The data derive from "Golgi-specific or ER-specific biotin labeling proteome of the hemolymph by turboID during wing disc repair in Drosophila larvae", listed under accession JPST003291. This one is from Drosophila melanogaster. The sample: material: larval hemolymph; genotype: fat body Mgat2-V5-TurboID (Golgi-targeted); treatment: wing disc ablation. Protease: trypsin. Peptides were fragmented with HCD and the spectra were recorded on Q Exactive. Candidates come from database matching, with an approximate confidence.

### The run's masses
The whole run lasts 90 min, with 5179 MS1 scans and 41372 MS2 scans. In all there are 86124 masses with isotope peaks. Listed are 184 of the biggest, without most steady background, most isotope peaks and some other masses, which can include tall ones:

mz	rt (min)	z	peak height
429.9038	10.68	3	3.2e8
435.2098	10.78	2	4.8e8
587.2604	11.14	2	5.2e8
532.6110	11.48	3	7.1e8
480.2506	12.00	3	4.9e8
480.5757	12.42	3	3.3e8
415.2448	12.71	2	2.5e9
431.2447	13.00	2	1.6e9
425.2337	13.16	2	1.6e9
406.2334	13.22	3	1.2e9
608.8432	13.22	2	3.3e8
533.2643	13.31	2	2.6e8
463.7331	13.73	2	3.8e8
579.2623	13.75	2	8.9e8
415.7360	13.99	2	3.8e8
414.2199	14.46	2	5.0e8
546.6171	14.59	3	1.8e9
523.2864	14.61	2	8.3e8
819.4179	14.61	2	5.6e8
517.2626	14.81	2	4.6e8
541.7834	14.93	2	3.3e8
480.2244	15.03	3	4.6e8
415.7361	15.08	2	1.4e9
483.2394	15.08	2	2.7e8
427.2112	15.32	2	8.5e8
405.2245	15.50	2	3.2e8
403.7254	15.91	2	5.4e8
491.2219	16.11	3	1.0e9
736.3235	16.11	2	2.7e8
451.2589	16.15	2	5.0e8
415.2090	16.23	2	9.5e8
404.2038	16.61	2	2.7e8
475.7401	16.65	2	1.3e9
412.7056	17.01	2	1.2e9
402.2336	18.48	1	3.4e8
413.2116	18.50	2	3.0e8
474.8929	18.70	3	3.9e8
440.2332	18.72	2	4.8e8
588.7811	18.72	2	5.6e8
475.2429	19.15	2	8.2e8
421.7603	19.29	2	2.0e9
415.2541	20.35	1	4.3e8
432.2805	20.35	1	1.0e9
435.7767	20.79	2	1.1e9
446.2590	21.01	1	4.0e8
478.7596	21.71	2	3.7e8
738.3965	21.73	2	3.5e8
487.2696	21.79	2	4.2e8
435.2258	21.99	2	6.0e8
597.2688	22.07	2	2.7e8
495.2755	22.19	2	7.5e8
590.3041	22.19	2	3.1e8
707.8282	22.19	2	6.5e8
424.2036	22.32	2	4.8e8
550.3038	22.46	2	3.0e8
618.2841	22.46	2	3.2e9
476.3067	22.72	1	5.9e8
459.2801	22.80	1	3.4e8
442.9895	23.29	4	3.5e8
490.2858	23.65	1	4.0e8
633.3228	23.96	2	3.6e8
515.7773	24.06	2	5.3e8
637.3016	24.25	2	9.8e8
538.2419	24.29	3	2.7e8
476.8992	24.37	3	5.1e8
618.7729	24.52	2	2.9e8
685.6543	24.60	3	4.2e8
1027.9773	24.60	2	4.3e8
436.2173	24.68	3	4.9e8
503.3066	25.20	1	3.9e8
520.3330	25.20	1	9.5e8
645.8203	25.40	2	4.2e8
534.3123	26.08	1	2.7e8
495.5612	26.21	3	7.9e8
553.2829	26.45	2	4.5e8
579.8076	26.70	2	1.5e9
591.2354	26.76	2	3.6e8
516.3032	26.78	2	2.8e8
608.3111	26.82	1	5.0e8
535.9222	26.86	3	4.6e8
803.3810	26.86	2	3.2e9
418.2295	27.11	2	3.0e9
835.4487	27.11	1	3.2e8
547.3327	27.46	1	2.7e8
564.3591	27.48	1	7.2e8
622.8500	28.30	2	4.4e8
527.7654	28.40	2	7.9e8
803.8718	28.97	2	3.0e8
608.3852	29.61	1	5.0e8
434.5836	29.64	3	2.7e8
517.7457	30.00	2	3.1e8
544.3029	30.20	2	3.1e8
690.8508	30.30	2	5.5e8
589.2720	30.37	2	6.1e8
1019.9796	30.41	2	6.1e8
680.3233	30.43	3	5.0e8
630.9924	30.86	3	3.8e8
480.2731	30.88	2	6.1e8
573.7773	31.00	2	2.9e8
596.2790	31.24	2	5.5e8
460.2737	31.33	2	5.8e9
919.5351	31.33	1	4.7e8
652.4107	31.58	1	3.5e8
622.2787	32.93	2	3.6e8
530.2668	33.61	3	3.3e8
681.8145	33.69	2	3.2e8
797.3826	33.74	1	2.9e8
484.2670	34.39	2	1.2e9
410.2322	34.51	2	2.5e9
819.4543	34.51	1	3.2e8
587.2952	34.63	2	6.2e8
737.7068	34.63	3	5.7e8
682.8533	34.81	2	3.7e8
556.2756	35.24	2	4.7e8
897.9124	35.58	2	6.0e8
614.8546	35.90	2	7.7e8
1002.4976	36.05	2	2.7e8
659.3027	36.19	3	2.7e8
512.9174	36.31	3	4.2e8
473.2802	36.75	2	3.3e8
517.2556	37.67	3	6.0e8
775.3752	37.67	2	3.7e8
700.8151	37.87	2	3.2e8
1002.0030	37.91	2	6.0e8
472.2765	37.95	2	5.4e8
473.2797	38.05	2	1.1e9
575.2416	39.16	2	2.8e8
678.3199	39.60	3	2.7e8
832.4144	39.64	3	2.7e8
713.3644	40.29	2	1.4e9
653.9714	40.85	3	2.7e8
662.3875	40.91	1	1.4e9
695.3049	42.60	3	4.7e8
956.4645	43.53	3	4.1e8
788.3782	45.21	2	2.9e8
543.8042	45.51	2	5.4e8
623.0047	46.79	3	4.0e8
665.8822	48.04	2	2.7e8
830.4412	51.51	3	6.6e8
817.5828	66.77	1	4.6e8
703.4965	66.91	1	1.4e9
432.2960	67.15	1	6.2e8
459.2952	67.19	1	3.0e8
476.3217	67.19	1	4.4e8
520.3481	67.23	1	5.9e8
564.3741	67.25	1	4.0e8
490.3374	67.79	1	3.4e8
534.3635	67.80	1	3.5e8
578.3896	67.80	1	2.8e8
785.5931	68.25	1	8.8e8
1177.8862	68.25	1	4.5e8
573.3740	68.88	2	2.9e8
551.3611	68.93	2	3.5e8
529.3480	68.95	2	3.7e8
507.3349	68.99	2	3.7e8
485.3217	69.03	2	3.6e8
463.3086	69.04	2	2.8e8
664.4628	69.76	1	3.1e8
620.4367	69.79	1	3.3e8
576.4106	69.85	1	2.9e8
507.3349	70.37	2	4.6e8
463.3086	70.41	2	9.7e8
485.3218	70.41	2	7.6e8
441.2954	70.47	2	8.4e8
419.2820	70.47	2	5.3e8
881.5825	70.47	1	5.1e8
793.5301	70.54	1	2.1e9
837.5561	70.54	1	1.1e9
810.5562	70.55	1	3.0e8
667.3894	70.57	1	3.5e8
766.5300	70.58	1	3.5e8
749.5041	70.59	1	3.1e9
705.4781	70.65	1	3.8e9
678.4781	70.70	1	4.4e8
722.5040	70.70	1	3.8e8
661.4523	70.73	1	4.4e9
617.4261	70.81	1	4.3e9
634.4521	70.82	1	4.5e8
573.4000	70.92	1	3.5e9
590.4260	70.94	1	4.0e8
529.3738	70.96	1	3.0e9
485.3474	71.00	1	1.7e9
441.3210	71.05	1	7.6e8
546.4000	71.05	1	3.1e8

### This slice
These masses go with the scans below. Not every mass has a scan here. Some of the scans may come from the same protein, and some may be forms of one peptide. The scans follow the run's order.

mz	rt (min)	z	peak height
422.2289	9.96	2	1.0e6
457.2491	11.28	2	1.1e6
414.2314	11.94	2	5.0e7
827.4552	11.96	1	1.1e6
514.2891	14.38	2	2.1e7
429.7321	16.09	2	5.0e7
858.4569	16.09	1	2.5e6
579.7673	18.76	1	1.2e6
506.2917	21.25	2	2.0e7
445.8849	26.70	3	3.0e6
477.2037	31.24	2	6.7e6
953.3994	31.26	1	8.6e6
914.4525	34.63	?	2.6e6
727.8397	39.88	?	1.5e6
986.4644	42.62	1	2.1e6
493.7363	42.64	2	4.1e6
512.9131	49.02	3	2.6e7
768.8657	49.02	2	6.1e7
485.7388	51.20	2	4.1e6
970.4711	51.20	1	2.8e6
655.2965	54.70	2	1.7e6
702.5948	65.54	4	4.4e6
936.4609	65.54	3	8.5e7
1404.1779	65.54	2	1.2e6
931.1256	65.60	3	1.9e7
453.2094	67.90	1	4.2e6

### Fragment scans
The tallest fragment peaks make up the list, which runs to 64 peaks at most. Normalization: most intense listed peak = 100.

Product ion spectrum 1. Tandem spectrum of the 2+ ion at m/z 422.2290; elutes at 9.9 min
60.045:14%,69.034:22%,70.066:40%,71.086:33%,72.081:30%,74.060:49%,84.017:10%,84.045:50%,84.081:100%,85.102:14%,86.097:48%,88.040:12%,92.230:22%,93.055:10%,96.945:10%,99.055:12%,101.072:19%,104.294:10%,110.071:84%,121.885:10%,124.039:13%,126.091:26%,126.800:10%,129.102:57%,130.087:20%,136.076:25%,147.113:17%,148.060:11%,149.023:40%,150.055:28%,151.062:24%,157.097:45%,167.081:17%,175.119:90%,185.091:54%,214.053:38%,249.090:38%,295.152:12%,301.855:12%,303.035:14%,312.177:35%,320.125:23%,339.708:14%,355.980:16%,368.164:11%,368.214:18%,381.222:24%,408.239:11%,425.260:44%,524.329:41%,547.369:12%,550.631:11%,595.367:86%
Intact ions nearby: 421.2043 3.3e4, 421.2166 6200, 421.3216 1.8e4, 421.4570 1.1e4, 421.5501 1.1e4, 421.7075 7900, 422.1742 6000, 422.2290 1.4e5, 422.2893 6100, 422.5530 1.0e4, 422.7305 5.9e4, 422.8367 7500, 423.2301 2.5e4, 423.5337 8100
Peptide: TM(ox)AVIHR, 99%
From: Larval serum protein 1 beta chain (Lsp1beta, P11996)
Annotated peaks: y1 at 175.119 | y5 at 595.367 | H immonium at 110.071 | b2-CH4SO at 185.091 | a1 at 74.060 | L/I immonium at 86.097 | y3 at 425.260 | y4 at 524.329 | b2 at 249.090 | y2 at 312.177 | V immonium at 72.081 | b3 at 320.125 | y2-NH3 at 295.152 | y3-NH3 at 408.239

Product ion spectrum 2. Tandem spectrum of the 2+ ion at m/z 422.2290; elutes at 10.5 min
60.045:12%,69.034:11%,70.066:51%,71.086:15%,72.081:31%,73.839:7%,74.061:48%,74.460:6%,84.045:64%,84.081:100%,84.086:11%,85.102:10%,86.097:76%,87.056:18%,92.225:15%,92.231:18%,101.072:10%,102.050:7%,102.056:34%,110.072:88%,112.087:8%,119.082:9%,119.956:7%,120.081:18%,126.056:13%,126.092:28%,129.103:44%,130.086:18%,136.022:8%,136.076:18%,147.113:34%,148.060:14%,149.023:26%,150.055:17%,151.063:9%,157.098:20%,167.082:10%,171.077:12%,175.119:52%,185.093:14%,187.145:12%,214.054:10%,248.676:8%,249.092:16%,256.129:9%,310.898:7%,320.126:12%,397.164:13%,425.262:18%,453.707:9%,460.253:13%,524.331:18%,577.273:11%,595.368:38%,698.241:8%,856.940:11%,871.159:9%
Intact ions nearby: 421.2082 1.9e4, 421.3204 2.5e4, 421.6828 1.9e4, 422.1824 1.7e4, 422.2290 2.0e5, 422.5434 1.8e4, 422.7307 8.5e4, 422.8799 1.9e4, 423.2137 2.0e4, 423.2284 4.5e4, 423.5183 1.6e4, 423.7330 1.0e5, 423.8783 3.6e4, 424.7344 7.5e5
The same precursor as scan 1. The peaks in common include that scan's b2, b3, y1, y3, y4 and y5.
Peptide: TM(ox)AVIHR, 95%
From: Larval serum protein 1 beta chain (Lsp1beta, P11996)
Annotated peaks: H immonium at 110.072 | L/I immonium at 86.097 | y1 at 175.119 | a1 at 74.061 | y5 at 595.368 | V immonium at 72.081 | y4 at 524.331 | y3 at 425.262 | b2 at 249.092 | b2-CH4SO at 185.093 | b3 at 320.126 | b3-CH4SO at 256.129 | R-NH3 immonium at 112.087

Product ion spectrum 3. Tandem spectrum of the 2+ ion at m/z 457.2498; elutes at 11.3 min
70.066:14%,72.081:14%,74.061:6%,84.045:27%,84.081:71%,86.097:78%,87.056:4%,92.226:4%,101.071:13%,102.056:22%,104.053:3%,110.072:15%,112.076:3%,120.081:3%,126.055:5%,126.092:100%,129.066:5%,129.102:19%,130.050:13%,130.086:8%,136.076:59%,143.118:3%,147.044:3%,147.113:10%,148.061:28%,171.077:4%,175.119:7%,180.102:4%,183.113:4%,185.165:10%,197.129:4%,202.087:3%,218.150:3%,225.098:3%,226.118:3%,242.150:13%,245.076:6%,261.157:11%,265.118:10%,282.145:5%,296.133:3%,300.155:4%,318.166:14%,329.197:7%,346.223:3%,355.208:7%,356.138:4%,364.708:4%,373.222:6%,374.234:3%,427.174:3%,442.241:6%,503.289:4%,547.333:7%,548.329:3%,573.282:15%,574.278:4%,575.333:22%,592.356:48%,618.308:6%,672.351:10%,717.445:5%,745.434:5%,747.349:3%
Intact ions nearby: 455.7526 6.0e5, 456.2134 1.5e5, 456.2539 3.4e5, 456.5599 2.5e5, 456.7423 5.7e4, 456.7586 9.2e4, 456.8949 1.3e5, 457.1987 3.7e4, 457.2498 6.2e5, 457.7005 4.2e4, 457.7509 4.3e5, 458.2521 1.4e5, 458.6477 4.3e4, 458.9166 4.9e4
Peptide: GALVMSHAK, 95%
From: Larval serum protein 1 beta chain (Lsp1beta, P11996)
Annotated peaks: L/I immonium at 86.097 | K-NH3 immonium at 84.081 | y1-H2O at 129.102 | H immonium at 110.072 | y5 at 573.282 | V immonium at 72.081 | a2 at 101.071 | b3 at 242.150 | y6 at 672.351 | y1 at 147.113 | y1-NH3 at 130.086 | y3 at 355.208 | y4 at 442.241 | b2 at 129.066 | int MSH at 356.138 | y2 at 218.150 | M immonium at 104.053 | int SHA at 296.133 | int MSHA at 427.174

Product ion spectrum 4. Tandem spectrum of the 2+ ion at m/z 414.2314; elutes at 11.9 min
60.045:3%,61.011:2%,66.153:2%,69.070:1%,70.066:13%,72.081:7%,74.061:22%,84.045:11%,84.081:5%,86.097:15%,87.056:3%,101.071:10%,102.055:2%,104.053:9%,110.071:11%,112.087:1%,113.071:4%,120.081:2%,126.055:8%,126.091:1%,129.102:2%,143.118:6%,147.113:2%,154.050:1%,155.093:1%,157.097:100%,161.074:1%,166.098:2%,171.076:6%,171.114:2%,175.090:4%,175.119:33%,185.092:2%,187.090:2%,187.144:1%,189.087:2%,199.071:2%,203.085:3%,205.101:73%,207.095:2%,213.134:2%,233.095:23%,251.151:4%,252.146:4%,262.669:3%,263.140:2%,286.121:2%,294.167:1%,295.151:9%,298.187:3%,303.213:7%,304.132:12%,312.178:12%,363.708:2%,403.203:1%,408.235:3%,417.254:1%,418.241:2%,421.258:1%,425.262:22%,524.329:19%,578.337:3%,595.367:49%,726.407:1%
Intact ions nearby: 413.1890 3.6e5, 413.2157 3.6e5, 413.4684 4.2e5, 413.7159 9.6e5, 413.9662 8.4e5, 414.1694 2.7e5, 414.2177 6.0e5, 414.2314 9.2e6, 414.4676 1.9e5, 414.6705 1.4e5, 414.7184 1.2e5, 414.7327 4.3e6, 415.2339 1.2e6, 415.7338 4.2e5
Relative to scan 1, the neutral mass is about 16.00 Da lighter. The peaks in common include scan 1's y1, y2, y3, y4 and y5. Shifted by that mass: scan 1's b2 to 233.095, b3 to 304.132.
Peptide: TMAVIHR, 99%
From: Larval serum protein 1 beta chain (Lsp1beta, P11996)
Annotated peaks: a2 at 205.101 | y5 at 595.367 | y1 at 175.119 | b2 at 233.095 | y3 at 425.262 | a1 at 74.061 | y4 at 524.329 | L/I immonium at 86.097 | b3 at 304.132 | y2 at 312.178 | H immonium at 110.071 | M immonium at 104.053 | y2-NH3 at 295.151 | V immonium at 72.081 | int AV-CO at 143.118 | int IH at 251.151 | int MA-CO at 175.090 | y5^2 at 298.187 | y3-NH3 at 408.235 | int MA at 203.085 | y4^2 at 262.669 | y5-NH3 at 578.337 | int AV at 171.114 | y6^2 at 363.708 | b3-H2O at 286.121 | y2-H2O at 294.167 | b4 at 403.203 | y6 at 726.407 | int AVIH at 421.258 | R-NH3 immonium at 112.087

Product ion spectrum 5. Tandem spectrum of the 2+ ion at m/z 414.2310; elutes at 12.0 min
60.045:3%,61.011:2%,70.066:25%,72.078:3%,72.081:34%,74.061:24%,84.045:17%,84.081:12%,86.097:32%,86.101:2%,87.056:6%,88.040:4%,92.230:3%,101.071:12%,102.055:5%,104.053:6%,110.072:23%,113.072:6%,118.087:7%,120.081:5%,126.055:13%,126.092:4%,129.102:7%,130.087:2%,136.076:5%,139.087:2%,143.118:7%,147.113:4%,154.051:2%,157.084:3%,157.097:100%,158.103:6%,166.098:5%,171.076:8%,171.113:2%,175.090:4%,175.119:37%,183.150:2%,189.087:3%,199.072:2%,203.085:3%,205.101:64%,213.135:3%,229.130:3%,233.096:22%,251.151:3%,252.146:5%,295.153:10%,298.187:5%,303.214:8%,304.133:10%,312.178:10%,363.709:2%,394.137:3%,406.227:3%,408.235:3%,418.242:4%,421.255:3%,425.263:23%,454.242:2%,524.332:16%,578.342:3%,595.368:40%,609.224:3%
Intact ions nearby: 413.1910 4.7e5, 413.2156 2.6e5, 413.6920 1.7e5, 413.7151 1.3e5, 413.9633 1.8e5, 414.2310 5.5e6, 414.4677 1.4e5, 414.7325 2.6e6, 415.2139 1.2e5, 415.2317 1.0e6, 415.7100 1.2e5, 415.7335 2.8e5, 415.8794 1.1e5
Same precursor as scan 4 and at about the same time. The peaks in common include that scan's b3, y1, y2, y3, y4, y5, y5^2 and y6^2.
Peptide: TMAVIHR, 99%
From: Larval serum protein 1 beta chain (Lsp1beta, P11996)
Annotated peaks: a2 at 205.101 | y5 at 595.368 | y1 at 175.119 | V immonium at 72.081 | L/I immonium at 86.097 | a1 at 74.061 | y3 at 425.263 | H immonium at 110.072 | b2 at 233.096 | y4 at 524.332 | y2 at 312.178 | b3 at 304.133 | y2-NH3 at 295.153 | int AV-CO at 143.118 | M immonium at 104.053 | y5^2 at 298.187 | int MA-CO at 175.090 | int IH at 251.151 | y5-NH3 at 578.342 | y3-NH3 at 408.235 | int MA at 203.085 | int AVIH at 421.255 | y6^2 at 363.709 | int AV at 171.113

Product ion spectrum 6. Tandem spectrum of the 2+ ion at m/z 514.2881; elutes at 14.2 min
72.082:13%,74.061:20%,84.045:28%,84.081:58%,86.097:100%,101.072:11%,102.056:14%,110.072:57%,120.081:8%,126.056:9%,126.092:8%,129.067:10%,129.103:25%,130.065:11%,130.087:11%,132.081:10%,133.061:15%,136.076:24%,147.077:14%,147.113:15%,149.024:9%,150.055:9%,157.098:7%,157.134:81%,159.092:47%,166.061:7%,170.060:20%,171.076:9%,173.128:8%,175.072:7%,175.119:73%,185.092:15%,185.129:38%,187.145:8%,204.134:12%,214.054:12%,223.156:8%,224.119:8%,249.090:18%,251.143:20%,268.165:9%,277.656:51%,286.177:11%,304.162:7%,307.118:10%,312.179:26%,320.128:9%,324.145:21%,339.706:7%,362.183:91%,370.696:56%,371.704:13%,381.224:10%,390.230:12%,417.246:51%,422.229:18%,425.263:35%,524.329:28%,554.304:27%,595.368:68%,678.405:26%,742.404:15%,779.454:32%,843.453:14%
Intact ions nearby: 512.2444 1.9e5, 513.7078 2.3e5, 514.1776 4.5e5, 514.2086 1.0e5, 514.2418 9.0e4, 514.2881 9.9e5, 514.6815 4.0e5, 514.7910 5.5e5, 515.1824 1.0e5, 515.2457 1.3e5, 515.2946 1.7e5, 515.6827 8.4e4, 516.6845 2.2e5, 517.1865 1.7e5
Against scan 1, this peptide measures about 184.12 Da heavier. Shared peaks include scan 1's y1, y2, y3, y4 and y5.
Peptide: ALTM(ox)AVIHR, 99%
From: Larval serum protein 1 beta chain (Lsp1beta, P11996)
Annotated peaks: L/I immonium at 86.097 | a2 at 157.134 | y1 at 175.119 | y5 at 595.368 | H immonium at 110.072 | b2 at 185.129 | y3 at 425.263 | y7-CH4SO at 779.454 | y4 at 524.329 | y6-CH4SO at 678.405 | y2 at 312.179 | T immonium at 74.061 | y7^2 at 422.229 | y6 at 742.404 | y7 at 843.453 | V immonium at 72.082 | y6^2 at 371.704 | y7-CH4SO^2 at 390.230 | b3 at 286.177 | b3-H2O at 268.165 | int TM(ox)A at 320.128 | y6-CH4SO^2 at 339.706

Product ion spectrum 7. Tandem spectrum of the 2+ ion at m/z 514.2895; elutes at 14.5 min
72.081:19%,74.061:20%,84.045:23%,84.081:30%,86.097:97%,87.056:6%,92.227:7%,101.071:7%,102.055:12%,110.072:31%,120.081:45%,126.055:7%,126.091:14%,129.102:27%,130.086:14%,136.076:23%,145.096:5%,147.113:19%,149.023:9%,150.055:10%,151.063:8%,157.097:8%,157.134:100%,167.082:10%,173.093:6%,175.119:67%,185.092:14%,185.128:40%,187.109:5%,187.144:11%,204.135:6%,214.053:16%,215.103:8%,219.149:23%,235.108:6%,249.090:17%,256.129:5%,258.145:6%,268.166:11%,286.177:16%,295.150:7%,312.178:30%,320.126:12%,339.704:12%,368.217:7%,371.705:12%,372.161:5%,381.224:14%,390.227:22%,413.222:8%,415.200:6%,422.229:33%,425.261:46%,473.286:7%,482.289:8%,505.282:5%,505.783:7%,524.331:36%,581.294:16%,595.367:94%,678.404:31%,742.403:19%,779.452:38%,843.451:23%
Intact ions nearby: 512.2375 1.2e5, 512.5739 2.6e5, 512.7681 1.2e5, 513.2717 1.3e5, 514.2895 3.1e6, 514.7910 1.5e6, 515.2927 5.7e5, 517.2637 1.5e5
The same precursor as scan 6 and at about the same time. Shared peaks include scan 6's y2, y3, y4, y5, y6, y6^2, y7 and y7^2.
Peptide: ALTM(ox)AVIHR, 99%
From: Larval serum protein 1 beta chain (Lsp1beta, P11996)
Annotated peaks: a2 at 157.134 | L/I immonium at 86.097 | y5 at 595.367 | y1 at 175.119 | y3 at 425.261 | b2 at 185.128 | y7-CH4SO at 779.452 | y4 at 524.331 | y7^2 at 422.229 | H immonium at 110.072 | y6-CH4SO at 678.404 | y2 at 312.178 | y7 at 843.451 | y7-CH4SO^2 at 390.227 | T immonium at 74.061 | y6 at 742.403 | V immonium at 72.081 | int TM(ox) at 249.090 | b3 at 286.177 | y6^2 at 371.705 | int TM(ox)A at 320.126 | y6-CH4SO^2 at 339.704 | b3-H2O at 268.166 | p-CH4SO^2 at 482.289 | y7-H2O^2 at 413.222 | y2-NH3 at 295.150 | b4-H2O at 415.200 | p-H2O^2 at 505.282

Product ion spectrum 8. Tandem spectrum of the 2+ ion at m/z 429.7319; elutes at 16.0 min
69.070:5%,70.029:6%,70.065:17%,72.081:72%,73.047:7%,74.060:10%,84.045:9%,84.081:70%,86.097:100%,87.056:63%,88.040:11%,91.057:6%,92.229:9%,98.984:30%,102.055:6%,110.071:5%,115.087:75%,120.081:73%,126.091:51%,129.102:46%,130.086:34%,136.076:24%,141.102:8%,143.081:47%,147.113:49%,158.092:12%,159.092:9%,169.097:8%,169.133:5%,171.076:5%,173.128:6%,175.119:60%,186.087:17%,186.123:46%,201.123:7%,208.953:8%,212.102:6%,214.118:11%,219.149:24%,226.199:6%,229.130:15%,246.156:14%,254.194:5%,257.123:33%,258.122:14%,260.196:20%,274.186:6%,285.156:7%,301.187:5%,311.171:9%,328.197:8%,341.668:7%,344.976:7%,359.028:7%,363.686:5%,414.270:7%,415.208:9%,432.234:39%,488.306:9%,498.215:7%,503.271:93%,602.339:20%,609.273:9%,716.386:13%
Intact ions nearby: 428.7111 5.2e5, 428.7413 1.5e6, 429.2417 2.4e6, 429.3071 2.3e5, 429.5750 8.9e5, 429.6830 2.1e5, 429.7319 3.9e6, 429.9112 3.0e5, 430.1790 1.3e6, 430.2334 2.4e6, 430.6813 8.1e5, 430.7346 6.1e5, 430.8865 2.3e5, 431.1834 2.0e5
Peptide: AANVAWAR, 99%
From: Larval serum protein 1 beta chain (Lsp1beta, P11996)
Annotated peaks: y4 at 503.271 | a2 at 115.087 | V immonium at 72.081 | N immonium at 87.056 | y1 at 175.119 | b2 at 143.081 | y3 at 432.234 | b3 at 257.123 | y5 at 602.339 | a3 at 229.130 | y2 at 246.156 | y6 at 716.386 | y1-NH3 at 158.092 | W immonium at 159.092 | y3-NH3 at 415.208 | int ANV at 285.156

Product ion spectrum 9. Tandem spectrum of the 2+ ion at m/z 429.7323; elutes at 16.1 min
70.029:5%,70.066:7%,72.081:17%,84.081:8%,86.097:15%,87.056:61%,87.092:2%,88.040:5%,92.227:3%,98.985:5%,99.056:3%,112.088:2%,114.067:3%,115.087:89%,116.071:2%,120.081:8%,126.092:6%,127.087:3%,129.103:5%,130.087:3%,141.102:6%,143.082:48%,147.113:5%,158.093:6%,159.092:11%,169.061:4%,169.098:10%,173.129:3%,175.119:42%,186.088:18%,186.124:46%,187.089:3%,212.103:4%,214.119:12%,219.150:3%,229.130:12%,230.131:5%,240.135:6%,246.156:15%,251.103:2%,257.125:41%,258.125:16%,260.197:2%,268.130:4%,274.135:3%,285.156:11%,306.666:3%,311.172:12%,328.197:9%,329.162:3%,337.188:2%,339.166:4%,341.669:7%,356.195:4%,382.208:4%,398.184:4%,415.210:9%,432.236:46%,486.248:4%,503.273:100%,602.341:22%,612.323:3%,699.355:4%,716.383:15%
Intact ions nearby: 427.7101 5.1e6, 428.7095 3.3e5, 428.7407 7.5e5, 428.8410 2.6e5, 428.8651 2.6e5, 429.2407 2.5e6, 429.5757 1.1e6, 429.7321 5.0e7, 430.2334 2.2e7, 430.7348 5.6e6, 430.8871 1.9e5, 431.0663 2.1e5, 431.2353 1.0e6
The same precursor as scan 8 and at about the same time. Recurring here: scan 8's b2, b3, y1, y2, y3, y4, y5 and y6.
Peptide: AANVAWAR, 99%
From: Larval serum protein 1 beta chain (Lsp1beta, P11996)
Annotated peaks: y4 at 503.273 | a2 at 115.087 | N immonium at 87.056 | b2 at 143.082 | y3 at 432.236 | int NV-CO at 186.124 | y1 at 175.119 | b3 at 257.125 | y5 at 602.341 | int AN at 186.088 | V immonium at 72.081 | int AW at 258.125 | y2 at 246.156 | y6 at 716.383 | int NV at 214.119 | a3 at 229.130 | int ANV at 285.156 | W immonium at 159.092 | a4 at 328.197 | y3-NH3 at 415.210 | y1-NH3 at 158.093 | int AW-CO at 230.131 | b4 at 356.195 | b4-NH3 at 339.166 | y6-NH3 at 699.355 | y4-NH3 at 486.248 | int AWA at 329.162 | int AN M+1 at 187.089 | R-NH3 immonium at 112.088

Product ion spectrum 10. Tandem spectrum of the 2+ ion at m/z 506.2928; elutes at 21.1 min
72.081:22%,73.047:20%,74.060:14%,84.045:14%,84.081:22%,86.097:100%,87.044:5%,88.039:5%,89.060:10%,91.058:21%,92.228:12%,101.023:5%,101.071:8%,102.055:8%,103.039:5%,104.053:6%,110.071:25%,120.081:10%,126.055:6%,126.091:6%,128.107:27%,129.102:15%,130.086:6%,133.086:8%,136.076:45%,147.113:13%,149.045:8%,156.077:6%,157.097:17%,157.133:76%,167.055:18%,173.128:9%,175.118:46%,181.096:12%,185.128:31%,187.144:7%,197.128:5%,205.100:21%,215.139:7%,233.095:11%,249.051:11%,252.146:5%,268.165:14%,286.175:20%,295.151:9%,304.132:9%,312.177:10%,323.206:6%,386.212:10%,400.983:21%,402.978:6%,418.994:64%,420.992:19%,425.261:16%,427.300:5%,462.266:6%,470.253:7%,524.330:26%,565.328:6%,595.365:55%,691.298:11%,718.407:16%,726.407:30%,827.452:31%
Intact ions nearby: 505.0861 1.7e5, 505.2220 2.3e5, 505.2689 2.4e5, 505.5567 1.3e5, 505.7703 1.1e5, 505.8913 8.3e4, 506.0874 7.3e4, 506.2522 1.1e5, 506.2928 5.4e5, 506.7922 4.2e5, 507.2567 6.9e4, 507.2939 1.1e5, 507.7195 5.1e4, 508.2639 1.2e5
Against scan 6, the neutral mass is about 15.99 Da lighter. The peaks in common include scan 6's b2, b3, y1, y2, y3, y4 and y5. Shifted by that mass: that scan's y6 to 726.407, y7 to 827.452.
Peptide: ALTMAVIHR, 99%
From: Larval serum protein 1 beta chain (Lsp1beta, P11996)
Annotated peaks: L/I immonium at 86.097 | a2 at 157.133 | y5 at 595.365 | y1 at 175.118 | b2 at 185.128 | y7 at 827.452 | y6 at 726.407 | y4 at 524.330 | H immonium at 110.071 | V immonium at 72.081 | int TM-CO at 205.100 | b3 at 286.175 | y3 at 425.261 | b3-H2O at 268.165 | T immonium at 74.060 | int TM at 233.095 | y2 at 312.177 | int TMA at 304.132 | y2-NH3 at 295.151 | int LT-CO at 187.144 | int LT at 215.139 | M immonium at 104.053 | int LT-H2O at 197.128

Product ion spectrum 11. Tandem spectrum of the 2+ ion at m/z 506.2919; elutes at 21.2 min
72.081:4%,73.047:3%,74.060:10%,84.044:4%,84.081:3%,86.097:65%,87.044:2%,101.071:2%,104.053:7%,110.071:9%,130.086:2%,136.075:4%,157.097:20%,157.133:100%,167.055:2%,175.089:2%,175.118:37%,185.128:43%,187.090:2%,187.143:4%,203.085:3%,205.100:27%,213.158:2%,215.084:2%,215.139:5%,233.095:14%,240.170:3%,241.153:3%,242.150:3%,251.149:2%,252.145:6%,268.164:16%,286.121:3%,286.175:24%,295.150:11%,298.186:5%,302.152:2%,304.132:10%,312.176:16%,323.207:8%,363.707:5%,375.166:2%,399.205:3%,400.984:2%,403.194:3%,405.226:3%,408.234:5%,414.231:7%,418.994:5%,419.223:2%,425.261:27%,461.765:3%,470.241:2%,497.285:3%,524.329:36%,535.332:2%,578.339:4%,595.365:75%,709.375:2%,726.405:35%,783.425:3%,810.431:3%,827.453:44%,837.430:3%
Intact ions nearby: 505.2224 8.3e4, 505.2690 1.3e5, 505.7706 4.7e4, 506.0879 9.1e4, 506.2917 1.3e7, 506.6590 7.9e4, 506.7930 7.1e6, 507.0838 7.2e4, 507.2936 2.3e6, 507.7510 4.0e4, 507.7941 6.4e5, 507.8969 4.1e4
Same precursor as scan 10 and at about the same time. The peaks in common include that scan's b3, y1, y2, y3, y4, y5, y6 and y7.
Peptide: ALTMAVIHR, 99%
From: Larval serum protein 1 beta chain (Lsp1beta, P11996)
Annotated peaks: a2 at 157.133 | y5 at 595.365 | L/I immonium at 86.097 | y7 at 827.453 | b2 at 185.128 | y1 at 175.118 | y4 at 524.329 | y6 at 726.405 | y3 at 425.261 | int TM-CO at 205.100 | b3 at 286.175 | b3-H2O at 268.164 | y2 at 312.176 | int TM at 233.095 | y2-NH3 at 295.150 | int TMA at 304.132 | T immonium at 74.060 | H immonium at 110.071 | y7^2 at 414.231 | M immonium at 104.053 | y6^2 at 363.707 | y5^2 at 298.186 | int LT at 215.139 | y3-NH3 at 408.234 | y5-NH3 at 578.339 | V immonium at 72.081 | int LT-CO at 187.143 | int MA at 203.085 | y7-NH3 at 810.431 | y7-H2O^2 at 405.226 | y8-H2O^2 at 461.765 | p-H2O^2 at 497.285 | b4-H2O at 399.205 | int TMA-H2O at 286.121 | b5-H2O at 470.241 | int MA-CO at 175.089 | int TM-H2O at 215.084 | int IH at 251.149 | y6-NH3 at 709.375 | int MAV at 302.152 | int VI at 213.158

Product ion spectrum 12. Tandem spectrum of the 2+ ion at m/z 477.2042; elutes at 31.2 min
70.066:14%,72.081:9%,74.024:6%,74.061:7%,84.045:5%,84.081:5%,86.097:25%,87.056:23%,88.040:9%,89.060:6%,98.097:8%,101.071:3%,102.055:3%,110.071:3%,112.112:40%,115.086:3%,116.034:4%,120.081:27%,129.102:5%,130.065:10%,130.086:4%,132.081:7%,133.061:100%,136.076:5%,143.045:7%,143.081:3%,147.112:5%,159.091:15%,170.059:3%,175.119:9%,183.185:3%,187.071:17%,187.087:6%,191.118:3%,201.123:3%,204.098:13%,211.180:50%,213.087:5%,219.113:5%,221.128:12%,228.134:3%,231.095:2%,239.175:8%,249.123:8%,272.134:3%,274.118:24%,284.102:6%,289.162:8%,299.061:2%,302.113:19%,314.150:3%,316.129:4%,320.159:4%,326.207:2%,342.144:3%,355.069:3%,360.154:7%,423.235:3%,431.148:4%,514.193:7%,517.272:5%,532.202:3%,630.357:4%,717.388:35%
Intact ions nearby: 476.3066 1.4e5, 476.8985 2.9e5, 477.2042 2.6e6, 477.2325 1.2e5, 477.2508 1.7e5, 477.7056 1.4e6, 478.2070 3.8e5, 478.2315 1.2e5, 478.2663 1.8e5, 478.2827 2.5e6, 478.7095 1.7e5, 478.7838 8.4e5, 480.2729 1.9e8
Peptide: DWETFAAN, 98%
From: Larval serum protein 1 beta chain (Lsp1beta, P11996)
Annotated peaks: y1 at 133.061 | F immonium at 120.081 | a2 at 274.118 | N immonium at 87.056 | b2 at 302.113 | y2-NH3 at 187.071 | W immonium at 159.091 | y2 at 204.098 | a1 at 88.040 | T immonium at 74.061 | b4-H2O at 514.193 | b2-H2O at 284.102 | E-H2O immonium at 84.045 | y1-NH3 at 116.034 | int TFA at 320.159 | E immonium at 102.055 | b4 at 532.202

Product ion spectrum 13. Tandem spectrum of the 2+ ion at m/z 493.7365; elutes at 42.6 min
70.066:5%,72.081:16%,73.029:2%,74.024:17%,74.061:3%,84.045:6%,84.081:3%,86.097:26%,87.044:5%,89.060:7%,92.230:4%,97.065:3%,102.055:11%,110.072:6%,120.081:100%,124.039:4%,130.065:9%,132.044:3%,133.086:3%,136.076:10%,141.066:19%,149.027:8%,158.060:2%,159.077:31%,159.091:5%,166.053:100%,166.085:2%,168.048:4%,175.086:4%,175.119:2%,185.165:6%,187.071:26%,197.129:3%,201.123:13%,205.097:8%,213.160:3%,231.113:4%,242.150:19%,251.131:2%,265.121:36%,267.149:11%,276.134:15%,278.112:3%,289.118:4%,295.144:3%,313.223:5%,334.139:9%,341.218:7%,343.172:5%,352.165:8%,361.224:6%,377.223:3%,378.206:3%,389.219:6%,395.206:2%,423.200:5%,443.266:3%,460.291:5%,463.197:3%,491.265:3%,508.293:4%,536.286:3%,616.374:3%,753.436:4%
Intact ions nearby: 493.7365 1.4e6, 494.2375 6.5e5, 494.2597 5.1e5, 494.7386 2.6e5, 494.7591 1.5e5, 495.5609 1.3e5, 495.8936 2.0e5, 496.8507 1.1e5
Peptide: GEFFGALVM(ox), 98%
From: Larval serum protein 1 beta chain (Lsp1beta, P11996)
Annotated peaks: F immonium at 120.081 | y1 at 166.053 | y2 at 265.121 | a2 at 159.077 | b2 at 187.071 | L/I immonium at 86.097 | int GAL at 242.150 | V immonium at 72.081 | int FGA at 276.134 | y2-CH4SO at 201.123 | E immonium at 102.055 | int FF-CO at 267.149 | b3 at 334.139 | int FG at 205.097 | int FFG at 352.165 | int GALV at 341.218 | int FGAL at 389.219 | int LV-CO at 185.165 | E-H2O immonium at 84.045 | int FFGA at 423.200 | int FF at 295.144 | b4-H2O at 463.197 | y3 at 378.206 | int LV at 213.160

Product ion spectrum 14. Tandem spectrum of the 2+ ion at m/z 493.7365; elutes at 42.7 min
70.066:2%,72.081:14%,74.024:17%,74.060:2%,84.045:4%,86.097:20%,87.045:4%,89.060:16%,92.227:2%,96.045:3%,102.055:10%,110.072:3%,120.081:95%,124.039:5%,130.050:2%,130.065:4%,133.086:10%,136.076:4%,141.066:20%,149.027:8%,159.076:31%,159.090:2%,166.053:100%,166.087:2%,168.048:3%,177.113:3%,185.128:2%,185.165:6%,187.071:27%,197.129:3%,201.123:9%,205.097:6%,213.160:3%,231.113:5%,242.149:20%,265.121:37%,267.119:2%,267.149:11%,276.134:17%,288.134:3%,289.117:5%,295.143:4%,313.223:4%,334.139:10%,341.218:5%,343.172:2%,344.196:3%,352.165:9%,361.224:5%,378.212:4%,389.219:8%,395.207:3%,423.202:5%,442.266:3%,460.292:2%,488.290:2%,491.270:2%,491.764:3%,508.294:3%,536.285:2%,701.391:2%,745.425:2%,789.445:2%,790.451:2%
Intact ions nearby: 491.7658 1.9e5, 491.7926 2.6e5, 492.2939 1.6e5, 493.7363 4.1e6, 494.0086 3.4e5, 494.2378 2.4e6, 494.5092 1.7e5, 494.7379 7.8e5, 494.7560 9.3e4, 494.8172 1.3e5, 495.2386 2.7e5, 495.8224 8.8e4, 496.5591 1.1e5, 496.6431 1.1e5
The same precursor as scan 13 and at about the same time. Shared peaks include that scan's b2, b3, y1 and y2.
Peptide: GEFFGALVM(ox), 98%
From: Larval serum protein 1 beta chain (Lsp1beta, P11996)
Annotated peaks: y1 at 166.053 | F immonium at 120.081 | y2 at 265.121 | a2 at 159.076 | b2 at 187.071 | L/I immonium at 86.097 | int GAL at 242.149 | int FGA at 276.134 | V immonium at 72.081 | int FF-CO at 267.149 | E immonium at 102.055 | b3 at 334.139 | int FFG at 352.165 | y2-CH4SO at 201.123 | int FGAL at 389.219 | int FG at 205.097 | int LV-CO at 185.165 | int GALV at 341.218 | int FFGA at 423.202 | E-H2O immonium at 84.045 | int FF at 295.143 | y5-CH4SO at 442.266 | int LV at 213.160 | int AL at 185.128

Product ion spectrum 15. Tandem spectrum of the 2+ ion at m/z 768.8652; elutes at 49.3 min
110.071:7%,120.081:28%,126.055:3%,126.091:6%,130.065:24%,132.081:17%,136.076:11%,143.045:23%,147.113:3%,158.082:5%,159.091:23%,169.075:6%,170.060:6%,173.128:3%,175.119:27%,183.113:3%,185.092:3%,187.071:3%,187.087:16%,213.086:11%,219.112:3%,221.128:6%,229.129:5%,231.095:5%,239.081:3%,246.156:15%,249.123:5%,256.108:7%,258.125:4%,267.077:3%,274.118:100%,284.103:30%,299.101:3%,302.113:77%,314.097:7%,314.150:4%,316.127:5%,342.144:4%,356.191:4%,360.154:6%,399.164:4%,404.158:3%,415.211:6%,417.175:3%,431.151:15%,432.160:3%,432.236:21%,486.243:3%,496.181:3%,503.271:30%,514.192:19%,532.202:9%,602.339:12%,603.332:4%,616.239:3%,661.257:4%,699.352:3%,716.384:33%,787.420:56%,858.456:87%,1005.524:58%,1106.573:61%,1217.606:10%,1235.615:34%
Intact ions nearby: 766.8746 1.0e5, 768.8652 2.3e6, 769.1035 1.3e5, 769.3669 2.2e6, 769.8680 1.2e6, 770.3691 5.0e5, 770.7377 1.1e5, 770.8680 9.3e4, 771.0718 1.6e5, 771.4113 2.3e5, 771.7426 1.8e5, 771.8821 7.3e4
Compared with scan 12, this peptide measures about 583.32 Da heavier. Recurring here: that scan's b2 and b4. Shifted by that mass: that scan's y1 to 716.384 (y6 here), y2 to 787.420 (y7 here).
Peptide: DWETFAANVAWAR, 99%
From: Larval serum protein 1 beta chain (Lsp1beta, P11996)
Annotated peaks: a2 at 274.118 | y8 at 858.456 | b2 at 302.113 | y10 at 1106.573 | y9 at 1005.524 | y7 at 787.420 | y11 at 1235.615 | y6 at 716.384 | y4 at 503.271 | b2-H2O at 284.103 | F immonium at 120.081 | y1 at 175.119 | W immonium at 159.091 | y3 at 432.236 | b4-H2O at 514.192 | b3 at 431.151 | y2 at 246.156 | y5 at 602.339 | int ET-H2O at 213.086 | y11-H2O at 1217.606 | b4 at 532.202 | int TF-CO at 221.128 | y3-NH3 at 415.211 | int WE at 316.127 | int TF at 249.123 | y2-NH3 at 229.129 | int ET at 231.095 | int AW at 258.125 | int WET-H2O at 399.164 | b5-H2O at 661.257 | int AANV at 356.191 | int WET at 417.175 | y4-NH3 at 486.243 | y6-NH3 at 699.352 | int FA at 219.112

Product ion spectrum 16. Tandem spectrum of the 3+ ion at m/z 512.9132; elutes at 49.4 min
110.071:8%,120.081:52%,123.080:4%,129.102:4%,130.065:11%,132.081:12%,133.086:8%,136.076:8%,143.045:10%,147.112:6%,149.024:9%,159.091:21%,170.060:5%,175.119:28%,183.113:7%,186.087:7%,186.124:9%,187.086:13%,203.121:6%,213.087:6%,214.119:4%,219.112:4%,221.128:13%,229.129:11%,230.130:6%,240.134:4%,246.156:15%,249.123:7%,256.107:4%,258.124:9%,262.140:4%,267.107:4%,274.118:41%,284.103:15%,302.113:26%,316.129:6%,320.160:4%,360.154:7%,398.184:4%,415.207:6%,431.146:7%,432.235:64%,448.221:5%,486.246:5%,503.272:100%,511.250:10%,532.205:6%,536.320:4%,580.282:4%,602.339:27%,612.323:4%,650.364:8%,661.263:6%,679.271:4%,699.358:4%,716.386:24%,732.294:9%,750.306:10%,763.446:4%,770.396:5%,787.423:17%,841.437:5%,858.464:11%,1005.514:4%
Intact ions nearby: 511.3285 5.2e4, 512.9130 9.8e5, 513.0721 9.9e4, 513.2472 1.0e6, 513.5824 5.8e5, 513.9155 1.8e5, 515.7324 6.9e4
The same neutral mass as scan 15, at another charge and at about the same time. Recurring here: scan 15's y2, y3, y4, y5, y6, y7, y8 and y9.
Peptide: DWETFAANVAWAR, 99%
From: Larval serum protein 1 beta chain (Lsp1beta, P11996)
Annotated peaks: y4 at 503.272 | y3 at 432.235 | F immonium at 120.081 | a2 at 274.118 | y1 at 175.119 | y5 at 602.339 | b2 at 302.113 | y6 at 716.386 | W immonium at 159.091 | y7 at 787.423 | y2 at 246.156 | b2-H2O at 284.103 | int TF-CO at 221.128 | y2-NH3 at 229.129 | y8 at 858.464 | b6 at 750.306 | int NV-CO at 186.124 | b6-H2O at 732.294 | int AW at 258.124 | int AN at 186.087 | int TF at 249.123 | b5-H2O at 661.263 | int AW-CO at 230.130 | y3-NH3 at 415.207 | b4 at 532.205 | int WE at 316.129 | y7-NH3 at 770.396 | y4-NH3 at 486.246 | y8-NH3 at 841.437 | int FA at 219.112 | y6-NH3 at 699.358 | int TFA at 320.160 | y9 at 1005.514 | b5 at 679.271 | int NV at 214.119

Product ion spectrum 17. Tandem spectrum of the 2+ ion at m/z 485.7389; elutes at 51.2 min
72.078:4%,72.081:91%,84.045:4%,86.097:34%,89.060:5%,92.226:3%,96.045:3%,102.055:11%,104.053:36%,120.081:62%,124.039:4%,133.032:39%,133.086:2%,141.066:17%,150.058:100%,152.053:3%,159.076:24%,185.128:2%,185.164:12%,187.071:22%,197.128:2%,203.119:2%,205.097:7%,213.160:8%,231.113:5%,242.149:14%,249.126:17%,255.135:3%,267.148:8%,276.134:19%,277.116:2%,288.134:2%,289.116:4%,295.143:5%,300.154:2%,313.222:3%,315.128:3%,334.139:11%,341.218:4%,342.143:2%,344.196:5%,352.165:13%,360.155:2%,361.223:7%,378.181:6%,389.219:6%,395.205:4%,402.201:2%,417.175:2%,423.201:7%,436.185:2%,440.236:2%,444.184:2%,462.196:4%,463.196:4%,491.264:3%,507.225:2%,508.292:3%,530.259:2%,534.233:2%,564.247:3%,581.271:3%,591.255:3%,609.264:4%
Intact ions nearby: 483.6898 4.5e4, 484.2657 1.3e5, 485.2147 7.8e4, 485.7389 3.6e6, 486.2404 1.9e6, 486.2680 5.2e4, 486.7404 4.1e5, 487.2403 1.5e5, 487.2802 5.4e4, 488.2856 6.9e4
Relative to scan 13, this peptide measures about 16.00 Da lighter. Recurring here: that scan's b2 and b3. Shifted by that mass: that scan's y1 to 150.058, y2 to 249.126.
Peptide: GEFFGALVM, 95%
From: Larval serum protein 1 beta chain (Lsp1beta, P11996)
Annotated peaks: y1 at 150.058 | V immonium at 72.081 | F immonium at 120.081 | M immonium at 104.053 | L/I immonium at 86.097 | a2 at 159.076 | b2 at 187.071 | int FGA at 276.134 | y2 at 249.126 | int GAL at 242.149 | int FFG at 352.165 | int LV-CO at 185.164 | b3 at 334.139 | E immonium at 102.055 | int FF-CO at 267.148 | int LV at 213.160 | int FG at 205.097 | int FFGA at 423.201 | int FGAL at 389.219 | int FF at 295.143 | b4-H2O at 463.196 | E-H2O immonium at 84.045 | b6 at 609.264 | int GALV at 341.218 | a6 at 581.271 | b6-H2O at 591.255 | int AL at 185.128 | int EF at 277.116

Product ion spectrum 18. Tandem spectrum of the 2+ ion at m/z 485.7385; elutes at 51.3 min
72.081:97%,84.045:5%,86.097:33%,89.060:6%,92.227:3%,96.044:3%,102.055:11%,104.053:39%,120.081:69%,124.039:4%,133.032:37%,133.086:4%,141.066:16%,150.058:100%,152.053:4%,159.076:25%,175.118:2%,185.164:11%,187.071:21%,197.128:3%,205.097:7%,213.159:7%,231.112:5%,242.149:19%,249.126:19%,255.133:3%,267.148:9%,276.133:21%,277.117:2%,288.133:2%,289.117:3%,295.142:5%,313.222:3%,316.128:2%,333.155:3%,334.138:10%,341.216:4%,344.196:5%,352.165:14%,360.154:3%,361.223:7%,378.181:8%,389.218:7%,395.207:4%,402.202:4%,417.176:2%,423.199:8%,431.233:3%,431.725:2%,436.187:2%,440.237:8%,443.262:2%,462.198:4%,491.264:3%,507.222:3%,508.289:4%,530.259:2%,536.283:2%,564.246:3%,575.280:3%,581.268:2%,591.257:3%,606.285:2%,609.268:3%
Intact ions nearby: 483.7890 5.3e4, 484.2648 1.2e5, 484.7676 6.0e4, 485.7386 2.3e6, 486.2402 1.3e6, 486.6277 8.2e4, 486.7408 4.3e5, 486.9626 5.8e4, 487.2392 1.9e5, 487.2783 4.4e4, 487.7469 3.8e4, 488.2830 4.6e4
The same precursor as scan 17 and at about the same time. The peaks in common include that scan's b2, b3, b6, y1 and y2.
Peptide: GEFFGALVM, 95%
From: Larval serum protein 1 beta chain (Lsp1beta, P11996)
Annotated peaks: y1 at 150.058 | V immonium at 72.081 | F immonium at 120.081 | M immonium at 104.053 | L/I immonium at 86.097 | a2 at 159.076 | int FGA at 276.133 | b2 at 187.071 | int GAL at 242.149 | y2 at 249.126 | int FFG at 352.165 | int LV-CO at 185.164 | E immonium at 102.055 | b3 at 334.138 | int FF-CO at 267.148 | int FFGA at 423.199 | int FG at 205.097 | int LV at 213.159 | int FGAL at 389.218 | E-H2O immonium at 84.045 | int FF at 295.142 | int GALV at 341.216 | b6 at 609.268 | b6-H2O at 591.257 | int EF at 277.117 | b3-H2O at 316.128 | a6 at 581.268

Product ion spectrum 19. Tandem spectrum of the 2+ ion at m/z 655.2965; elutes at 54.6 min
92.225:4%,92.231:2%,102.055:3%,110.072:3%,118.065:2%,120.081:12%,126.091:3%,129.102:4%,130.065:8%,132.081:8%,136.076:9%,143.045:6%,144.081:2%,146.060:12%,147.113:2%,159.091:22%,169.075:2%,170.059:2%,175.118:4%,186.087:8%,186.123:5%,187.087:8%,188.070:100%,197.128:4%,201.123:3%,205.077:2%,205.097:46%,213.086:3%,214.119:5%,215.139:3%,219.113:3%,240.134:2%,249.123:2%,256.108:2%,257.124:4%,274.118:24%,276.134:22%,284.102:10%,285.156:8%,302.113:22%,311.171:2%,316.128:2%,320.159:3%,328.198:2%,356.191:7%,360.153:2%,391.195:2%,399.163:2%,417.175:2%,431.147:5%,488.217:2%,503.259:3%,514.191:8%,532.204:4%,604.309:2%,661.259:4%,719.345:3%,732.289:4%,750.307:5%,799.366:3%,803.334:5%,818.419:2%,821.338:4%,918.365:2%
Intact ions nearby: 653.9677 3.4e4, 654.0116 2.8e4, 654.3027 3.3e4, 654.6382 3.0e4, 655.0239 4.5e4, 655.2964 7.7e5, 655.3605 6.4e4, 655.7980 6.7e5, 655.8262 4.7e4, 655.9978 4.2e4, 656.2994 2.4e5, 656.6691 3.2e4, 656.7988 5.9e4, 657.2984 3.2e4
Relative to scan 15, this peptide measures about 227.14 Da lighter. Shared peaks include scan 15's b2 and b4. Moved by the same mass: scan 15's y3 to 205.097 (y1 here), y4 to 276.134 (y2 here).
Peptide: DWETFAANVAW, 99%
From: Larval serum protein 1 beta chain (Lsp1beta, P11996)
Annotated peaks: y1 at 205.097 | a2 at 274.118 | b2 at 302.113 | W immonium at 159.091 | y2 at 276.134 | F immonium at 120.081 | b2-H2O at 284.102 | int ANV at 285.156 | y1-H2O at 187.087 | int AN at 186.087 | b4-H2O at 514.191 | int AANV at 356.191 | int NV at 214.119 | b6 at 750.307 | int NV-CO at 186.123 | b7-H2O at 803.334 | b7 at 821.338 | int AAN at 257.124 | b4 at 532.204 | b5-H2O at 661.259 | E immonium at 102.055 | int FA at 219.113 | int TFA at 320.159 | int WE at 316.128 | int TF at 249.123 | b8-NH3 at 918.365 | int TFAA at 391.195 | int WET-H2O at 399.163 | int WET at 417.175

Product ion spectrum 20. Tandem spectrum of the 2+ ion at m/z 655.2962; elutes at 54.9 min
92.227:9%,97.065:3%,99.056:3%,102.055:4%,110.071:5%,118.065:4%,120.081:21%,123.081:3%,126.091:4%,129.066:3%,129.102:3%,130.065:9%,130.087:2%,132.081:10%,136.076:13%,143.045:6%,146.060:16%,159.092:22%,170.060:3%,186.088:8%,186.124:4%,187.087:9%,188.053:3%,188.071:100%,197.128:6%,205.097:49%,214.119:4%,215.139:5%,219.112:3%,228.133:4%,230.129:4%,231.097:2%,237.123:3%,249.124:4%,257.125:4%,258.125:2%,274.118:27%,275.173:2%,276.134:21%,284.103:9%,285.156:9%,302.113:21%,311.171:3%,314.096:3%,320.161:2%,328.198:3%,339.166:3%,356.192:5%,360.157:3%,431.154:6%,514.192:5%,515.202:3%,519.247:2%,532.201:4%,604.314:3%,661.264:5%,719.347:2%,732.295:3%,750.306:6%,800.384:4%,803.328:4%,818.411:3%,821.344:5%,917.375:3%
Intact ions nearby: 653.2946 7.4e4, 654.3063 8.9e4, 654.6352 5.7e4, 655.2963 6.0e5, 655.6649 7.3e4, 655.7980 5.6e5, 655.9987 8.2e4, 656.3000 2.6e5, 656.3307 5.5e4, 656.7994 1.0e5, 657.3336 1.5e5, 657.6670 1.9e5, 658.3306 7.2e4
The same precursor as scan 19 and at about the same time. Recurring here: that scan's b2, b4, b6, b7, y1 and y2.
Peptide: DWETFAANVAW, 99%
From: Larval serum protein 1 beta chain (Lsp1beta, P11996)
Annotated peaks: y1 at 205.097 | a2 at 274.118 | W immonium at 159.092 | y2 at 276.134 | b2 at 302.113 | F immonium at 120.081 | b2-H2O at 284.103 | int ANV at 285.156 | y1-H2O at 187.087 | int AN at 186.088 | b6 at 750.306 | b3 at 431.154 | b4-H2O at 514.192 | int AANV at 356.192 | b7 at 821.344 | b5-H2O at 661.264 | b4 at 532.201 | E immonium at 102.055 | int NV at 214.119 | b7-H2O at 803.328 | int NV-CO at 186.124 | int AAN at 257.125 | int TF at 249.124 | b6-H2O at 732.295 | b8-H2O at 917.375 | int FA at 219.112 | int ET at 231.097 | int TFA at 320.161 | y2-H2O at 258.125

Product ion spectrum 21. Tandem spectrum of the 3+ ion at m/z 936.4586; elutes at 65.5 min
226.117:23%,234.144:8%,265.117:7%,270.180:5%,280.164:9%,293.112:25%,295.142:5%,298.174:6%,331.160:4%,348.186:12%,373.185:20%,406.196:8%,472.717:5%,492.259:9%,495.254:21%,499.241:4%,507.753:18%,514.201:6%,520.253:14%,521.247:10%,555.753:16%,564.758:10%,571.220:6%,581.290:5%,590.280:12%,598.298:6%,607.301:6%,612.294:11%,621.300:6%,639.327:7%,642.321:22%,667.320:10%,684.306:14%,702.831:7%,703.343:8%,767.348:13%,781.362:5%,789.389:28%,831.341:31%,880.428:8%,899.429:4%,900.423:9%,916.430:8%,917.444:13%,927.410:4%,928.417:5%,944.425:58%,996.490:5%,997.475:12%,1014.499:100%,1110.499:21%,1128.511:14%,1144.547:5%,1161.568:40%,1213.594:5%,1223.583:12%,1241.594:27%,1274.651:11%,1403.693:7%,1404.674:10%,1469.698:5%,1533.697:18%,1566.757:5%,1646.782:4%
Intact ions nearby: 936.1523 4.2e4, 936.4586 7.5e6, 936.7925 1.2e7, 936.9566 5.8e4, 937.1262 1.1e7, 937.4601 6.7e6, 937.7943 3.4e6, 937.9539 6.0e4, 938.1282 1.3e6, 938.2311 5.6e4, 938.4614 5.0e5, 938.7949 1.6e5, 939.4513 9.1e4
Peptide: NDFHGLM(ox)LPSIYEIFPQFFFNSK, 99%
From: Larval serum protein 1 beta chain (Lsp1beta, P11996)
Annotated peaks: y8 at 1014.499 | b8 at 944.425 | y9 at 1161.568 | b7 at 831.341 | y6 at 789.389 | b11 at 1241.594 | int YE at 293.112 | int PQ at 226.117 | y5 at 642.321 | b10-H2O at 1110.499 | y4 at 495.254 | int FPQ at 373.185 | y8^2 at 507.753 | b13 at 1533.697 | b10-H2O^2 at 555.753 | b6 at 684.306 | int FPQF at 520.253 | b10 at 1128.511 | y7 at 917.444 | b13^2 at 767.348 | y3 at 348.186 | y8-NH3 at 997.475 | b11-H2O at 1223.583 | int PSIYE at 590.280 | b11-H2O^2 at 612.294 | y10 at 1274.651 | b10^2 at 564.758 | b9^2 at 521.247 | int PQFFF at 667.320 | y7-NH3 at 900.423 | int LPS-H2O at 280.164 | a8 at 916.430 | b8-CH4SO at 880.428 | int IYE at 406.196 | y2 at 234.144 | b12^2 at 702.831 | y11 at 1403.693 | int YE-CO at 265.117 | b5 at 571.220 | b4 at 514.201 | int LPS at 298.174 | b11^2 at 621.300 | y12 at 1566.757 | a11 at 1213.594 | b13-CH4SO at 1469.698 | int PQFFFN at 781.362 | y9-NH3 at 1144.547 | y9^2 at 581.290 | b8^2 at 472.717 | y8-H2O at 996.490 | int FF at 295.142 | y3-NH3 at 331.160 | b14 at 1646.782 | y8-NH3^2 at 499.241 | y7-H2O at 899.429

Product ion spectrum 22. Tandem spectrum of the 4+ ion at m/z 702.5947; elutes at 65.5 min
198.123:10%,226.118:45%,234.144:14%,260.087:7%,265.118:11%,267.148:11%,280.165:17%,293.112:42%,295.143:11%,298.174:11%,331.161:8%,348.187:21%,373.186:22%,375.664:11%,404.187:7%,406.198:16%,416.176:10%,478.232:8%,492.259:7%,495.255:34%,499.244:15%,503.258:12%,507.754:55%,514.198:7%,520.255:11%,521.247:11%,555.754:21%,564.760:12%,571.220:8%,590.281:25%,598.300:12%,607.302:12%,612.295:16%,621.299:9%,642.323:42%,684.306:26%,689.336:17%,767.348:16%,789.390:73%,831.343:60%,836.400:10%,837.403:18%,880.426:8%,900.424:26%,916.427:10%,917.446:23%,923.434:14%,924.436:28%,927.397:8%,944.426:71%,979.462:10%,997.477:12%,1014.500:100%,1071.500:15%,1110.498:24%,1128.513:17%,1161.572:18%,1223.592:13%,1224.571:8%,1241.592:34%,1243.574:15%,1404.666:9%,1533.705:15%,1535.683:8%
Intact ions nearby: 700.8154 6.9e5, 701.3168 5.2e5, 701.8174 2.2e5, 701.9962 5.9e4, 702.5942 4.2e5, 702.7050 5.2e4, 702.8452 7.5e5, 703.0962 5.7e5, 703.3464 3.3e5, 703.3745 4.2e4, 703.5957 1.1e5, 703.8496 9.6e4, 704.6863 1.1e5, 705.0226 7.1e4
Same neutral mass as scan 21, in a different charge state and at about the same time. The peaks in common include that scan's y3, y4, y5, y6, y7, y8, y8^2 and y9.
Peptide: NDFHGLM(ox)LPSIYEIFPQFFFNSK, 99%
From: Larval serum protein 1 beta chain (Lsp1beta, P11996)
Annotated peaks: y8 at 1014.500 | y6 at 789.390 | b8 at 944.426 | b7 at 831.343 | y8^2 at 507.754 | int PQ at 226.118 | int YE at 293.112 | y5 at 642.323 | y4 at 495.255 | b11 at 1241.592 | b6 at 684.306 | y7-NH3 at 900.424 | int PSIYE at 590.281 | b10-H2O at 1110.498 | y7 at 917.446 | int FPQ at 373.186 | y3 at 348.187 | b10-H2O^2 at 555.754 | y9 at 1161.572 | b10 at 1128.513 | int LPS-H2O at 280.165 | b13^2 at 767.348 | b11-H2O^2 at 612.295 | int IYE at 406.198 | y8-NH3^2 at 499.244 | b13 at 1533.705 | y2 at 234.144 | b11-H2O at 1223.592 | y8-NH3 at 997.477 | b10^2 at 564.760 | int FF-CO at 267.148 | int FF at 295.143 | int YE-CO at 265.118 | int FPQF at 520.255 | b9^2 at 521.247 | int LPS at 298.174 | int PQ-CO at 198.123 | a8 at 916.427 | b7^2 at 416.176 | b12 at 1404.666 | b11^2 at 621.299 | b11-NH3 at 1224.571 | b5 at 571.220 | b8-CH4SO at 880.426 | y4-NH3 at 478.232 | b8-NH3 at 927.397 | y3-NH3 at 331.161 | b4 at 514.198

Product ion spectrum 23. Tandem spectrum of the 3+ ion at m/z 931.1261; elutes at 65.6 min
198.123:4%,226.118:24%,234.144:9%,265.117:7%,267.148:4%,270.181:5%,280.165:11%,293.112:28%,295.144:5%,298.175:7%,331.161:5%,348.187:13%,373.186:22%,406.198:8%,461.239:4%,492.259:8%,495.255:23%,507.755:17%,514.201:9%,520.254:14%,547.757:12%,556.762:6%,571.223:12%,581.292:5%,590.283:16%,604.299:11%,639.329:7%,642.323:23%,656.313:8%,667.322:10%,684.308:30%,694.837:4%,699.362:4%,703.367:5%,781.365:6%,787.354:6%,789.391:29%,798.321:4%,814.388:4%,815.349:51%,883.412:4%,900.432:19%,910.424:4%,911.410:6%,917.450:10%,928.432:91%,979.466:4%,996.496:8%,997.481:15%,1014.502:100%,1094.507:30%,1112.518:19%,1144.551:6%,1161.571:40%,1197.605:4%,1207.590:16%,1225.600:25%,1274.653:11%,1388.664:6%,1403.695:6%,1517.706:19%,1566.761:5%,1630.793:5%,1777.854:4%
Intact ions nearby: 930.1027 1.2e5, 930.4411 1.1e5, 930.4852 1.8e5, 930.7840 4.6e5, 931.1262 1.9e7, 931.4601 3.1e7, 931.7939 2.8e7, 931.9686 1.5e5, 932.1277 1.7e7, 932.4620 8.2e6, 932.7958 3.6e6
Against scan 22, the neutral mass is about 15.99 Da lighter. Shared peaks include that scan's y3, y4, y5, y6, y7, y8, y8^2 and y9. Moved by the same mass, divided by the ion's charge: scan 22's b7 to 815.349, b8 to 928.432, b10 to 1112.518, b10^2 to 556.762, b11 to 1225.600.
Peptide: NDFHGLMLPSIYEIFPQFFFNSK, 99%
From: Larval serum protein 1 beta chain (Lsp1beta, P11996)
Annotated peaks: y8 at 1014.502 | b8 at 928.432 | b7 at 815.349 | y9 at 1161.571 | b6 at 684.308 | b10-H2O at 1094.507 | y6 at 789.391 | int YE at 293.112 | b11 at 1225.600 | int PQ at 226.118 | y4 at 495.255 | y5 at 642.323 | int FPQ at 373.186 | b13 at 1517.706 | b10 at 1112.518 | a8 at 900.432 | y8^2 at 507.755 | int PSIYE at 590.283 | b11-H2O at 1207.590 | y8-NH3 at 997.481 | int FPQF at 520.254 | y3 at 348.187 | b10-H2O^2 at 547.757 | b5 at 571.223 | int LPS-H2O at 280.165 | b11-H2O^2 at 604.299 | y10 at 1274.653 | int PQFFF at 667.322 | y7 at 917.450 | b4 at 514.201 | y2 at 234.144 | a6 at 656.313 | y8-H2O at 996.496 | int IYE at 406.198 | int YE-CO at 265.117 | int LPS at 298.175 | b12 at 1388.664 | b10^2 at 556.762 | b8-NH3 at 911.410 | y11 at 1403.695 | a7 at 787.354 | int PQFFFN at 781.365 | y9-NH3 at 1144.551 | int FF at 295.144 | y3-NH3 at 331.161 | int PSIYEI at 703.367 | y12 at 1566.761 | y9^2 at 581.292 | b14 at 1630.793 | a11 at 1197.605 | b7-NH3 at 798.321 | b12^2 at 694.837 | int FF-CO at 267.148 | int PQ-CO at 198.123 | int PSIY at 461.239 | b15 at 1777.854 | b8-H2O at 910.424

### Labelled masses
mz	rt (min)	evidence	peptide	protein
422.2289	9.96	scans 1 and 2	TM(ox)AVIHR	Lsp1beta
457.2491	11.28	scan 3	GALVMSHAK	Lsp1beta
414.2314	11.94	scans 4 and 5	TMAVIHR	Lsp1beta
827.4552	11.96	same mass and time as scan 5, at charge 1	TMAVIHR	Lsp1beta
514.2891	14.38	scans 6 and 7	ALTM(ox)AVIHR	Lsp1beta
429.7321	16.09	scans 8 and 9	AANVAWAR	Lsp1beta
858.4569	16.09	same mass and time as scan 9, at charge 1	AANVAWAR	Lsp1beta
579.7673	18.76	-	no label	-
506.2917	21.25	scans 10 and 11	ALTMAVIHR	Lsp1beta
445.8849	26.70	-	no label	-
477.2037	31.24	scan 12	DWETFAAN	Lsp1beta
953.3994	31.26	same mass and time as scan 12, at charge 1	DWETFAAN	Lsp1beta
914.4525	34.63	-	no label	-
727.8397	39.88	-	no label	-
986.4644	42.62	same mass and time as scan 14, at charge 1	GEFFGALVM(ox)	Lsp1beta
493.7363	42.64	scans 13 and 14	GEFFGALVM(ox)	Lsp1beta
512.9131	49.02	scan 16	DWETFAANVAWAR	Lsp1beta
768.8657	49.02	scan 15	DWETFAANVAWAR	Lsp1beta
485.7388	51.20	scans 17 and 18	GEFFGALVM	Lsp1beta
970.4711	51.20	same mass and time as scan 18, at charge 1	GEFFGALVM	Lsp1beta
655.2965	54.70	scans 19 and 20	DWETFAANVAW	Lsp1beta
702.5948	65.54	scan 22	NDFHGLM(ox)LPSIYEIFPQFFFNSK	Lsp1beta
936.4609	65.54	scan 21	NDFHGLM(ox)LPSIYEIFPQFFFNSK	Lsp1beta
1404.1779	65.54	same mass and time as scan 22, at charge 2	NDFHGLM(ox)LPSIYEIFPQFFFNSK	Lsp1beta
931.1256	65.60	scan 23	NDFHGLMLPSIYEIFPQFFFNSK	Lsp1beta
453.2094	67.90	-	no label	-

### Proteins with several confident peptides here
- Scans 1, 2, 3, 4, 5, 6, 7, 8, 9, 10, 11, 12, 13, 14, 15, 16, 17, 18, 19, 20, 21, 22 and 23: 9 peptides of Larval serum protein 1 beta chain (Lsp1beta, P11996). These scans cover residues 92-104, 118-130 and 141-172 of its 789 residues.